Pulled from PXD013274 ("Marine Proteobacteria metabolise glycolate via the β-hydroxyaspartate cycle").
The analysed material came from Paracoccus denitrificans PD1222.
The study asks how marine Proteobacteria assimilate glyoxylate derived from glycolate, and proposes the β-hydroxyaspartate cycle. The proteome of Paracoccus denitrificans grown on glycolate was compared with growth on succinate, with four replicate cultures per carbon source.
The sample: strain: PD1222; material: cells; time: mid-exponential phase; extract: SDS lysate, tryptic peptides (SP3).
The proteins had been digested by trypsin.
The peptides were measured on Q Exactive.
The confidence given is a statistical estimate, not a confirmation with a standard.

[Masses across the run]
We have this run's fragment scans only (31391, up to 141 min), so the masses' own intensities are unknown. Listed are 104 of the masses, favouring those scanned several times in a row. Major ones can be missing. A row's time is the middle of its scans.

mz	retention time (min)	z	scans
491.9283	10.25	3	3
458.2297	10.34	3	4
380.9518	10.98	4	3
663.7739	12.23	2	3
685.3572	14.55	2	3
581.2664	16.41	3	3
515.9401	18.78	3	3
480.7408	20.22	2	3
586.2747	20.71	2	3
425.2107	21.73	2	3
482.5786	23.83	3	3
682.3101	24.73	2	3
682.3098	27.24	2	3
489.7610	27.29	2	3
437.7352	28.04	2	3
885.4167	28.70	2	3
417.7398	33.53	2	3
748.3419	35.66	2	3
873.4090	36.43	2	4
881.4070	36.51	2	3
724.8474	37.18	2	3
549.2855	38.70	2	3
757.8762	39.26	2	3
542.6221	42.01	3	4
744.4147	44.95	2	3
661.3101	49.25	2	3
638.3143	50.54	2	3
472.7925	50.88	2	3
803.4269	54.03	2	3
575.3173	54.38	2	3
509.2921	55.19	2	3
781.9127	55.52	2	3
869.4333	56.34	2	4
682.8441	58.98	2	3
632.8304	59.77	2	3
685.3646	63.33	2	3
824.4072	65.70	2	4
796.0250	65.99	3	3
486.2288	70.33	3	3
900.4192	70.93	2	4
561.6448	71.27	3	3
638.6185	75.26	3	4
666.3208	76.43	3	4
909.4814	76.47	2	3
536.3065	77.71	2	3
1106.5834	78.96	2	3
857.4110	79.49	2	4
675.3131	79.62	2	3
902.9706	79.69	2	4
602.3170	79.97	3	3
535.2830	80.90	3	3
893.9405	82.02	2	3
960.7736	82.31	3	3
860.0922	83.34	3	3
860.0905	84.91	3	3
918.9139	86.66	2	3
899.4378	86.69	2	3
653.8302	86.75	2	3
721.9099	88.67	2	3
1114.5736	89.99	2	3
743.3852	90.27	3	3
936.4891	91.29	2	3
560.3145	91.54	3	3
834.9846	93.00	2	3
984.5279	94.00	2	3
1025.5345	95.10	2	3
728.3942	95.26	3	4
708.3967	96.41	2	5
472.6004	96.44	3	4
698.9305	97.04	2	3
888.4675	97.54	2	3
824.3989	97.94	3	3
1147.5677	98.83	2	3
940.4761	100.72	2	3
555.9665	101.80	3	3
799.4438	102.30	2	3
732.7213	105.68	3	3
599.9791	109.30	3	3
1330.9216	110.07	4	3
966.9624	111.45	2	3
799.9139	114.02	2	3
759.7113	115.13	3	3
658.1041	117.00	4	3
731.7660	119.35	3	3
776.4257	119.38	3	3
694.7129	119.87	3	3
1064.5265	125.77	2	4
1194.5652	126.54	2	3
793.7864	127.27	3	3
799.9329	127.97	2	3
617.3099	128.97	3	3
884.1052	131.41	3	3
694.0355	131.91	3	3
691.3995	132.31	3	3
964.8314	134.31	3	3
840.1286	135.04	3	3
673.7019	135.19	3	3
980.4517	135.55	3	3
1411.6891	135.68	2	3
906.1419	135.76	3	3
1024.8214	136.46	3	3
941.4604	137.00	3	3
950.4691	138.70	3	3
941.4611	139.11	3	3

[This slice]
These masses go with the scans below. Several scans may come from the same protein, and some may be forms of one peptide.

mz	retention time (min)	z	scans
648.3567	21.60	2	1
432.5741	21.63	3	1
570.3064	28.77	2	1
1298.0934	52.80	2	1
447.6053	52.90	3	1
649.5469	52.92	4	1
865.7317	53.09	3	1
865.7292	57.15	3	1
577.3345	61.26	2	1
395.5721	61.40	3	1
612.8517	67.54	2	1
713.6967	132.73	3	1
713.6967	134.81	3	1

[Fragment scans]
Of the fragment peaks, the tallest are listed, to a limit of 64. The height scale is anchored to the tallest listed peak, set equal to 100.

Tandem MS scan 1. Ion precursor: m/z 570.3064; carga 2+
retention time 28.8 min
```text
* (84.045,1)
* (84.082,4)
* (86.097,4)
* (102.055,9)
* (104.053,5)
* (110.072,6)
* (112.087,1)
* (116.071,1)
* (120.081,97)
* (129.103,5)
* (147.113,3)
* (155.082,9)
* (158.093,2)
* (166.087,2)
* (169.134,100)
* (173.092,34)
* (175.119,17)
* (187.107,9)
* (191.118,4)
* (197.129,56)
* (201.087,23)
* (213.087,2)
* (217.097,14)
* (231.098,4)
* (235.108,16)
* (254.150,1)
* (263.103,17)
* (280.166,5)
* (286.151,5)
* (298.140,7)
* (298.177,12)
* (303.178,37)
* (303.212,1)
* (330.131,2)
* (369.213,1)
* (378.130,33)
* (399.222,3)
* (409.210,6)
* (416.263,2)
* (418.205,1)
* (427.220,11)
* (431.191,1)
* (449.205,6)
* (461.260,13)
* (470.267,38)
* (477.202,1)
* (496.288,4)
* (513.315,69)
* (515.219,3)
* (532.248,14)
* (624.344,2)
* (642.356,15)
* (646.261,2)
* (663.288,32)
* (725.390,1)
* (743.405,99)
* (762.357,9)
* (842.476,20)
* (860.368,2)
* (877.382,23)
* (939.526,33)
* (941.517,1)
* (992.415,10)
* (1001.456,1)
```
Peak labels: 175.119 = y1, 416.263 = y4, 513.315 = y5, 642.356 = y6, 743.405 = y7, 842.476 = y8, 939.526 = y9, 470.267 = y9^2+, 201.087 = b2, 298.140 = b3, 158.093 = y1-NH3, 496.288 = y5-NH3, 624.344 = y6-H2O, 725.390 = y7-H2O, 461.260 = y9-H2O^2+, 173.092 = a2, 280.166 = internal-PVT-H2O, 298.177 = internal-PVT, 427.220 = internal-EPVT, 84.045 = imm. E-H2O, 86.097 = imm. L/I, 102.055 = imm. E, 112.087 = imm. R-NH3
ID: AEPVTEPGAIR (confidence 0.99)
From: Malonyl CoA-acyl carrier protein transacylase (Pden_1770, A1B2X3)
Likely co-fragmented peptide: FDDVMNDQR (2+, m/z 570.24): 263.103 = b2, 303.178 = y2, 378.130 = b3, 418.205 = y3, 477.202 = b4, 532.248 = y4, 663.288 = y5, 762.357 = y6, 877.382 = y7, 992.415 = y8

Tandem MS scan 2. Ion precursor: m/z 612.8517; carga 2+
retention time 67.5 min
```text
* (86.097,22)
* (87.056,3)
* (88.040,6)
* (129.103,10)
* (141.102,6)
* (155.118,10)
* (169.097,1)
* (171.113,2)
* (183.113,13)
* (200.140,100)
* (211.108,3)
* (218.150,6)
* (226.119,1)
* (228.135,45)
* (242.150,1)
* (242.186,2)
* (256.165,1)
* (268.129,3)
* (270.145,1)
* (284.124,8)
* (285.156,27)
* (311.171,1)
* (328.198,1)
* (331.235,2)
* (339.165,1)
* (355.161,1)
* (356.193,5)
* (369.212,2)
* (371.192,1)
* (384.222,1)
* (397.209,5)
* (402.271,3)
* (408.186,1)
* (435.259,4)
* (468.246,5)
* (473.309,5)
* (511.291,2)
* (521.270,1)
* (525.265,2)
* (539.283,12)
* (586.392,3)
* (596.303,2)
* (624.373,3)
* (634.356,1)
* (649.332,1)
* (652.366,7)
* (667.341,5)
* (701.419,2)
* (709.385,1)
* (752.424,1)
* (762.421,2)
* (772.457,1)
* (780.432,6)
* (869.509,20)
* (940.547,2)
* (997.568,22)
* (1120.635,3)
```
Peak labels: 218.150 = y2, 331.235 = y3, 402.271 = y4, 473.309 = y5, 586.392 = y6, 701.419 = y7, 772.457 = y8, 869.509 = y9, 435.259 = y9^2+, 940.547 = y10, 997.568 = y11, 228.135 = b2, 285.156 = b3, 356.193 = b4, 211.108 = b2-NH3, 268.129 = b3-NH3, 339.165 = b4-NH3, 87.056 = a1, 200.140 = a2, 328.198 = a4, 141.102 = internal-AP-CO, 169.097 = internal-AP, 171.113 = internal-IG, 226.119 = internal-GAP, 242.150 = internal-IGA, 242.186 = internal-LK, 256.165 = internal-IAA, 284.124 = internal-PAD, 355.161 = internal-APAD, 371.192 = internal-ADIA, 397.209 = internal-PADI, 468.246 = internal-PADIA, 539.283 = internal-PADIAA, 86.097 = imm. L/I, 88.040 = imm. D
ID: NIGAPADIAALKA (confidence 0.99)
From: Malonyl CoA-acyl carrier protein transacylase (Pden_1770, A1B2X3)

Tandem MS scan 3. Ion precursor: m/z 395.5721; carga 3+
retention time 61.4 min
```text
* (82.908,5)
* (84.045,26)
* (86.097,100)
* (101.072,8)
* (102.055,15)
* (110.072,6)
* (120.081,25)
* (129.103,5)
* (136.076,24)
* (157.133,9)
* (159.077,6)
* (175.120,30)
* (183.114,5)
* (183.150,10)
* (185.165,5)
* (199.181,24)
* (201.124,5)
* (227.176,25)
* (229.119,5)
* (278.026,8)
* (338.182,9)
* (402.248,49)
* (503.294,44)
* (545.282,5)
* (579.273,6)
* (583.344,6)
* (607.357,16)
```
Peak labels: 175.120 = y1, 402.248 = y4, 503.294 = y5, 227.176 = b2, 583.344 = b5, 199.181 = a2, 159.077 = internal-TG, 183.114 = internal-VT-H2O, 201.124 = internal-VT, 229.119 = internal-VE, 84.045 = imm. E-H2O, 86.097 = imm. L/I, 101.072 = imm. Q, 102.055 = imm. E
ID: LLVEQVTGAVR (confidence 0.99)
From: Malonyl CoA-acyl carrier protein transacylase (Pden_1770, A1B2X3)

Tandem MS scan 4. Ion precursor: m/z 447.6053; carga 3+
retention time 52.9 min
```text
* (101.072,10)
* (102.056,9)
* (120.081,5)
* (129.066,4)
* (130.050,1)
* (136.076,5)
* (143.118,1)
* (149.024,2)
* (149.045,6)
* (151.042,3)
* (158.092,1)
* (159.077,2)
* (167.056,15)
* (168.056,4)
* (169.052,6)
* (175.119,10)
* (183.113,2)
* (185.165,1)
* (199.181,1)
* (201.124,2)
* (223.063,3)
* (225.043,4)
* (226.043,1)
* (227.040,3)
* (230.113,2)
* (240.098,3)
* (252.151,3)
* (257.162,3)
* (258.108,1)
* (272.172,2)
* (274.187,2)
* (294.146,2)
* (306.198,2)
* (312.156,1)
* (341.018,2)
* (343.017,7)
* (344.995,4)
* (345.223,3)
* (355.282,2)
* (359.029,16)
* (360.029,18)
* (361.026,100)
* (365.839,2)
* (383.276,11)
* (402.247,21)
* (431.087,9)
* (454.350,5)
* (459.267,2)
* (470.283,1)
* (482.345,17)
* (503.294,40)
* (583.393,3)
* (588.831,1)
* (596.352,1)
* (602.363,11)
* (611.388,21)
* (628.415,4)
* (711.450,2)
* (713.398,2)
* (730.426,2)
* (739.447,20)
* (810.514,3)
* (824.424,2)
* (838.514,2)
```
Compared with scan 3, the neutral mass is about 156.10 Da heavier. Recurring here: that scan's y1, y4 and y5. Moved by the same mass: scan 3's b2 to 383.276 (b3 here), b5 to 739.447 (b6 here).
Peak labels: 175.119 = y1, 274.187 = y2, 345.223 = y3, 402.247 = y4, 503.294 = y5, 252.151 = y5^2+, 602.363 = y6, 730.426 = y7, 383.276 = b3, 482.345 = b4, 611.388 = b5, 306.198 = b5^2+, 739.447 = b6, 838.514 = b7, 470.283 = b8^2+, 158.092 = y1-NH3, 257.162 = y2-NH3, 713.398 = y7-NH3, 355.282 = a3, 454.350 = a4, 583.393 = a5, 711.450 = a6, 810.514 = a7, 230.113 = internal-TGA, 101.072 = imm. Q, 102.056 = imm. E
ID: RLLVEQVTGAVR (confidence 0.99)
From: Malonyl CoA-acyl carrier protein transacylase (Pden_1770, A1B2X3)

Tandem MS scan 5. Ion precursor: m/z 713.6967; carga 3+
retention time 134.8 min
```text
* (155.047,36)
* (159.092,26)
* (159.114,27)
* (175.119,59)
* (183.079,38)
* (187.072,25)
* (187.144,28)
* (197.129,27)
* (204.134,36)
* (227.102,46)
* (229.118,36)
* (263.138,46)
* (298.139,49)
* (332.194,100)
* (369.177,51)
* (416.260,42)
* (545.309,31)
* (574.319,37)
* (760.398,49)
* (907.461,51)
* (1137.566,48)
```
Peak labels: 204.134 = y2, 332.194 = y4, 574.319 = y6, 760.398 = y7, 907.461 = y8, 1137.566 = y10, 298.139 = b3-H2O, 369.177 = b4-H2O, 159.092 = imm. W
ID: ESVAFLAGAGVTEFWEIGAGK (confidence 0.90)
From: Malonyl CoA-acyl carrier protein transacylase (Pden_1770, A1B2X3)

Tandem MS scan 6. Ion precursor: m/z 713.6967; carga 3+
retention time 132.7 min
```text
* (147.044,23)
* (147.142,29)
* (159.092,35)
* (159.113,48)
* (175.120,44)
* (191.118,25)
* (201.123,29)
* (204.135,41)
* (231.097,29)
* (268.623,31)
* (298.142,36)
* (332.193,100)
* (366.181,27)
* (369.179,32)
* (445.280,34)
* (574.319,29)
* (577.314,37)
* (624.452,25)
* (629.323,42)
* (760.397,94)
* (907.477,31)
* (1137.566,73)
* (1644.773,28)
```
Same precursor as scan 5, but 2 min earlier. Recurring here: scan 5's y2, y4, y6, y7, y8 and y10.
Peak labels: 204.135 = y2, 332.193 = y4, 445.280 = y5, 574.319 = y6, 760.397 = y7, 907.477 = y8, 1137.566 = y10, 298.142 = b3-H2O, 369.179 = b4-H2O, 629.323 = b6-H2O, 201.123 = internal-VT, 231.097 = internal-TE, 159.092 = imm. W
ID: ESVAFLAGAGVTEFWEIGAGK (confidence 0.90)
From: Malonyl CoA-acyl carrier protein transacylase (Pden_1770, A1B2X3)

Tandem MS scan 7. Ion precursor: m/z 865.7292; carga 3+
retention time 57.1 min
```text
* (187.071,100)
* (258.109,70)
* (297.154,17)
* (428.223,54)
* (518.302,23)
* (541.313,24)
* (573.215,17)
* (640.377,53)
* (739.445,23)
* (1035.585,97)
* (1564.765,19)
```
Peak labels: 428.223 = y4, 541.313 = y5, 640.377 = y6, 739.445 = y7, 1035.585 = y10, 518.302 = y10^2+, 1564.765 = y15, 187.071 = b2, 258.109 = b3, 573.215 = b6, 297.154 = internal-PAQ
ID: DAAEGEVC(+57.02)QAANDNDPAQVVISGHK (confidence 0.90)
From: Malonyl CoA-acyl carrier protein transacylase (Pden_1770, A1B2X3)

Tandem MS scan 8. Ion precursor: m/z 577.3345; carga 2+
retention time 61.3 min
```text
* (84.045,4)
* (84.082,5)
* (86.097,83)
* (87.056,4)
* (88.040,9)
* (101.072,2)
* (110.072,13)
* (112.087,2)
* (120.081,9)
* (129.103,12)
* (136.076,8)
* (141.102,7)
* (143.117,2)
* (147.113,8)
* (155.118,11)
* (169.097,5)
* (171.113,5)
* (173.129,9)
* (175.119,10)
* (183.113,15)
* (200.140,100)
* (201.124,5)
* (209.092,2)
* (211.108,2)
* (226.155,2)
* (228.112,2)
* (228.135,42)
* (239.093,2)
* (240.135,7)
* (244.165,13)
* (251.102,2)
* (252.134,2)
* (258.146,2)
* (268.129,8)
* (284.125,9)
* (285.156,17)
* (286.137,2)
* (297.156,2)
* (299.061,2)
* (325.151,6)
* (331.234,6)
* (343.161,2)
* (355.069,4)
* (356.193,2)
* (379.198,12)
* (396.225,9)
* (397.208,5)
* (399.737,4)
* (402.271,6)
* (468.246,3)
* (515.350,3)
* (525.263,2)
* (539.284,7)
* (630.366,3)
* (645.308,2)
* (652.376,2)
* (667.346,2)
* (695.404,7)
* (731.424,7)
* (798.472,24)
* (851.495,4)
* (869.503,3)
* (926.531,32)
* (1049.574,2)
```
Relative to scan 2, this peptide measures about 71.03 Da lighter. Shared peaks include that scan's b2, b3 and b4. Moved by the same mass: that scan's y2 to 147.113 (y1 here), y4 to 331.234 (y3 here), y5 to 402.271 (y4 here), y6 to 515.350 (y5 here), y9 to 798.472 (y8 here).
Peak labels: 147.113 = y1, 331.234 = y3, 402.271 = y4, 515.350 = y5, 798.472 = y8, 399.737 = y8^2+, 869.503 = y9, 926.531 = y10, 228.135 = b2, 285.156 = b3, 356.193 = b4, 129.103 = y1-H2O, 851.495 = y9-H2O, 211.108 = b2-NH3, 268.129 = b3-NH3, 87.056 = a1, 200.140 = a2, 141.102 = internal-AP-CO, 143.117 = internal-IG-CO, 169.097 = internal-AP, 171.113 = internal-IG, 240.135 = internal-APA, 284.125 = internal-PAD, 297.156 = internal-GAPA, 397.208 = internal-PADI, 468.246 = internal-PADIA, 539.284 = internal-PADIAA, 84.082 = imm. K-NH3, 86.097 = imm. L/I, 88.040 = imm. D
ID: NIGAPADIAALK (confidence 0.99)
From: Malonyl CoA-acyl carrier protein transacylase (Pden_1770, A1B2X3)

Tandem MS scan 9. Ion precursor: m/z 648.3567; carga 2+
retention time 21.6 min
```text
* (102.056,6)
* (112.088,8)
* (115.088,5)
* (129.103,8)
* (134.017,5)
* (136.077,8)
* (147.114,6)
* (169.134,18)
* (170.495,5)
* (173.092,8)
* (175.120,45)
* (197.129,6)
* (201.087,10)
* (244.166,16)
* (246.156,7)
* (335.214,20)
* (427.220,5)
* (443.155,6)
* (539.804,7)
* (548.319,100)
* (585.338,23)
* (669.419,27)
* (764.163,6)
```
Compared with scan 1, the neutral mass is about 156.10 Da heavier. The peaks in common include that scan's b2 and y1. Shifted by that mass, divided by the ion's charge: scan 1's y5 to 669.419 (y6 here), y9^2+ to 548.319 (y10^2+ here).
Peak labels: 175.120 = y1, 669.419 = y6, 335.214 = y6^2+, 548.319 = y10^2+, 201.087 = b2, 539.804 = y10-NH3^2+, 173.092 = a2, 169.134 = internal-PV-CO, 197.129 = internal-PV, 427.220 = internal-EPVT, 102.056 = imm. E, 112.088 = imm. R-NH3
ID: AEPVTEPGAIRR (confidence 0.90)
From: Malonyl CoA-acyl carrier protein transacylase (Pden_1770, A1B2X3)

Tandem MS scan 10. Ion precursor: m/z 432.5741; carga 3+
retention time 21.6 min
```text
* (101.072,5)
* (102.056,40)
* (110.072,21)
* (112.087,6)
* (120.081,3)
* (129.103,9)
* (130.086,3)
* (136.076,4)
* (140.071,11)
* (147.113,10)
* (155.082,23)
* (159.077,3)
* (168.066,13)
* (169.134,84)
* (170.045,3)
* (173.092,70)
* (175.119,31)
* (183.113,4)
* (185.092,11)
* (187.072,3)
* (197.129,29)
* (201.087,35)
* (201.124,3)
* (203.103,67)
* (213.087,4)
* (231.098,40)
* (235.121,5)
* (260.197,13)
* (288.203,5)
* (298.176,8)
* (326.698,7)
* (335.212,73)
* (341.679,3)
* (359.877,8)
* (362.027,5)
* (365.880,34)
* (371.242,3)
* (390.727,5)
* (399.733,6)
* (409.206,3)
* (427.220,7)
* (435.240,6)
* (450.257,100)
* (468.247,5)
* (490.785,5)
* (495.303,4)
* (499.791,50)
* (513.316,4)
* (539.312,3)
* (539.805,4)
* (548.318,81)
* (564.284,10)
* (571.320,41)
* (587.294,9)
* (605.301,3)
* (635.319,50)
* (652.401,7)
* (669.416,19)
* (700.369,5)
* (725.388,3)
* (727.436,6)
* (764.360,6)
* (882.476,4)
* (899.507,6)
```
The same neutral mass as scan 9, at another charge and at about the same time. Shared peaks include that scan's b2, y1, y6, y6^2+ and y10^2+.
Peak labels: 175.119 = y1, 669.416 = y6, 335.212 = y6^2+, 399.733 = y7^2+, 899.507 = y8, 450.257 = y8^2+, 499.791 = y9^2+, 548.318 = y10^2+, 365.880 = y10^3+, 201.087 = b2, 326.698 = y6-NH3^2+, 390.727 = y7-H2O^2+, 882.476 = y8-NH3, 490.785 = y9-H2O^2+, 539.312 = y10-H2O^2+, 539.805 = y10-NH3^2+, 173.092 = a2, 155.082 = internal-PG, 169.134 = internal-PV-CO, 183.113 = internal-VT-H2O, 197.129 = internal-PV, 201.124 = internal-VT, 298.176 = internal-PVT, 427.220 = internal-EPVT, 495.303 = internal-PGAIR, 102.056 = imm. E, 112.087 = imm. R-NH3
ID: AEPVTEPGAIRR (confidence 0.99)
From: Malonyl CoA-acyl carrier protein transacylase (Pden_1770, A1B2X3)
Likely co-fragmented peptide: TEAEM(+15.99)LR (2+, m/z 433.21): 231.098 = b2, 288.203 = y2, 435.240 = y3, 564.284 = y4, 635.319 = y5, 764.360 = y6

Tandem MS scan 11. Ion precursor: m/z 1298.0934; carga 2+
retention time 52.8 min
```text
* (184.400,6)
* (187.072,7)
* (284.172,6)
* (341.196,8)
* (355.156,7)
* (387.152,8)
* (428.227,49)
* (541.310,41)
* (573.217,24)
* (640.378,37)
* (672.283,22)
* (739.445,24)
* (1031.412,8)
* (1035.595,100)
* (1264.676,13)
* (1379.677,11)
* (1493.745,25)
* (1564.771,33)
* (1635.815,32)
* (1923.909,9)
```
Same neutral mass as scan 7, in a different charge state, but 4 min earlier. Recurring here: that scan's b2, b6, y4, y5, y6, y7, y10 and y15.
Peak labels: 284.172 = y2, 341.196 = y3, 428.227 = y4, 541.310 = y5, 640.378 = y6, 739.445 = y7, 1035.595 = y10, 1264.676 = y12, 1379.677 = y13, 1493.745 = y14, 1564.771 = y15, 1635.815 = y16, 1923.909 = y18, 187.072 = b2, 387.152 = b4, 573.217 = b6, 672.283 = b7, 1031.412 = b10
ID: DAAEGEVC(+57.02)QAANDNDPAQVVISGHK (confidence 0.99)
From: Malonyl CoA-acyl carrier protein transacylase (Pden_1770, A1B2X3)

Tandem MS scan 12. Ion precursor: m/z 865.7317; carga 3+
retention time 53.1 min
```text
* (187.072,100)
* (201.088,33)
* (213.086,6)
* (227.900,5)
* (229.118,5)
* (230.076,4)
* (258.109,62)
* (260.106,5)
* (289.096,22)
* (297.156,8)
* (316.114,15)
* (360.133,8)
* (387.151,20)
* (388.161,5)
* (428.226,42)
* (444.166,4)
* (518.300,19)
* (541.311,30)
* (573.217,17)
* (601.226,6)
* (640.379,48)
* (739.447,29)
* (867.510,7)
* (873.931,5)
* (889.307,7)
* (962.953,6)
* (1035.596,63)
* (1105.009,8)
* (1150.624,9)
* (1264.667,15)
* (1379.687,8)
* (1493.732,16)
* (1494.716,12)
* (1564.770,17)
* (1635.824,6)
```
Same neutral mass as scan 11, at another charge and at about the same time. Recurring here: that scan's y6, y7, y10, y12, y13, y14, y15 and y16.
Peak labels: 428.226 = y4, 541.311 = y5, 640.379 = y6, 739.447 = y7, 867.510 = y8, 1035.596 = y10, 518.300 = y10^2+, 1150.624 = y11, 1264.667 = y12, 1379.687 = y13, 1493.732 = y14, 1564.770 = y15, 1635.824 = y16, 187.072 = b2, 258.109 = b3, 387.151 = b4, 573.217 = b6, 873.931 = y17-NH3^2+, 201.088 = internal-AE, 213.086 = internal-DP, 229.118 = internal-EV, 230.076 = internal-ND, 260.106 = internal-VC(+57.02), 289.096 = internal-C(+57.02)Q, 297.156 = internal-PAQ, 316.114 = internal-EGE, 360.133 = internal-C(+57.02)QA
ID: DAAEGEVC(+57.02)QAANDNDPAQVVISGHK (confidence 0.99)
From: Malonyl CoA-acyl carrier protein transacylase (Pden_1770, A1B2X3)

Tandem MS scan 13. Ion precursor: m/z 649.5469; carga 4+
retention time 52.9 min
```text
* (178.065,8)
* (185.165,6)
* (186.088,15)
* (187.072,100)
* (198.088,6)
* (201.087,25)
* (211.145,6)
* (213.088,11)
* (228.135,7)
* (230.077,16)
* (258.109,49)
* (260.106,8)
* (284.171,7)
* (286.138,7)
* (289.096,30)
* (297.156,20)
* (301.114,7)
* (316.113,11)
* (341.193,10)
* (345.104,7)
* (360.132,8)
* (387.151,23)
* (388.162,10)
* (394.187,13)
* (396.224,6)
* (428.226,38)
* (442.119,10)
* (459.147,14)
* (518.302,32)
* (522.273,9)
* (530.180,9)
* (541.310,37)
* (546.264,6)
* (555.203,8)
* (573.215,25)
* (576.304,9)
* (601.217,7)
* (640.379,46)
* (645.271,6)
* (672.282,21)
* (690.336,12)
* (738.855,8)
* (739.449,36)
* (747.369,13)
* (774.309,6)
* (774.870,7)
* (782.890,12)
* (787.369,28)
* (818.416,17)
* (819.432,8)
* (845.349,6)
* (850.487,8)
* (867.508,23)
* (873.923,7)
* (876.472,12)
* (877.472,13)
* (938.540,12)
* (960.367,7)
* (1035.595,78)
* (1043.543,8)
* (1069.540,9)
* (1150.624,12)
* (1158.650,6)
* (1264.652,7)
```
The same neutral mass as scan 7, in a different charge state, but 4 min earlier. Recurring here: that scan's b3, b6, y4, y5, y6, y7, y10 and y10^2+.
Peak labels: 284.171 = y2, 341.193 = y3, 428.226 = y4, 541.310 = y5, 640.379 = y6, 739.449 = y7, 867.508 = y8, 938.540 = y9, 1035.595 = y10, 518.302 = y10^2+, 1150.624 = y11, 747.369 = y14^2+, 782.890 = y15^2+, 818.416 = y16^2+, 187.072 = b2, 258.109 = b3, 387.151 = b4, 573.215 = b6, 672.282 = b7, 960.367 = b9, 850.487 = y8-NH3, 738.855 = y14-NH3^2+, 873.923 = y17-NH3^2+, 555.203 = b6-H2O, 186.088 = internal-AN, 201.087 = internal-AE, 213.088 = internal-DP, 228.135 = internal-QV, 230.077 = internal-ND, 260.106 = internal-VC(+57.02), 286.138 = internal-GEV, 289.096 = internal-C(+57.02)Q, 297.156 = internal-PAQ, 301.114 = internal-AND, 316.113 = internal-EGE, 345.104 = internal-DND, 360.132 = internal-C(+57.02)QA, 388.162 = internal-VC(+57.02)Q, 396.224 = internal-PAQV, 459.147 = internal-NDND
ID: DAAEGEVC(+57.02)QAANDNDPAQVVISGHK (confidence 0.99)
From: Malonyl CoA-acyl carrier protein transacylase (Pden_1770, A1B2X3)

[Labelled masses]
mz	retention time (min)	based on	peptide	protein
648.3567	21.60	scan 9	AEPVTEPGAIRR	Malonyl CoA-acyl carrier protein transacylase (A1B2X3)
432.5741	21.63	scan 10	AEPVTEPGAIRR	Malonyl CoA-acyl carrier protein transacylase (A1B2X3)
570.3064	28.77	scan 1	AEPVTEPGAIR	Malonyl CoA-acyl carrier protein transacylase (A1B2X3)
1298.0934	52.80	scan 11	DAAEGEVC(+57.02)QAANDNDPAQVVISGHK	Malonyl CoA-acyl carrier protein transacylase (A1B2X3)
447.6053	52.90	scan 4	RLLVEQVTGAVR	Malonyl CoA-acyl carrier protein transacylase (A1B2X3)
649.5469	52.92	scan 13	DAAEGEVC(+57.02)QAANDNDPAQVVISGHK	Malonyl CoA-acyl carrier protein transacylase (A1B2X3)
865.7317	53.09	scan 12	DAAEGEVC(+57.02)QAANDNDPAQVVISGHK	Malonyl CoA-acyl carrier protein transacylase (A1B2X3)
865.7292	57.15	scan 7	DAAEGEVC(+57.02)QAANDNDPAQVVISGHK	Malonyl CoA-acyl carrier protein transacylase (A1B2X3)
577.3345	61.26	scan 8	NIGAPADIAALK	Malonyl CoA-acyl carrier protein transacylase (A1B2X3)
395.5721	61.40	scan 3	LLVEQVTGAVR	Malonyl CoA-acyl carrier protein transacylase (A1B2X3)
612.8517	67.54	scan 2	NIGAPADIAALKA	Malonyl CoA-acyl carrier protein transacylase (A1B2X3)
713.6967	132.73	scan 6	ESVAFLAGAGVTEFWEIGAGK	Malonyl CoA-acyl carrier protein transacylase (A1B2X3)
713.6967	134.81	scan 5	ESVAFLAGAGVTEFWEIGAGK	Malonyl CoA-acyl carrier protein transacylase (A1B2X3)

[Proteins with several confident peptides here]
- Scans 1, 2, 3, 4, 5, 6, 7, 8, 9, 10, 11, 12 and 13: 8 peptides of Malonyl CoA-acyl carrier protein transacylase (Pden_1770, A1B2X3). These scans cover residues 149-173, 234-256, 259-279 and 296-308 of its 308 residues.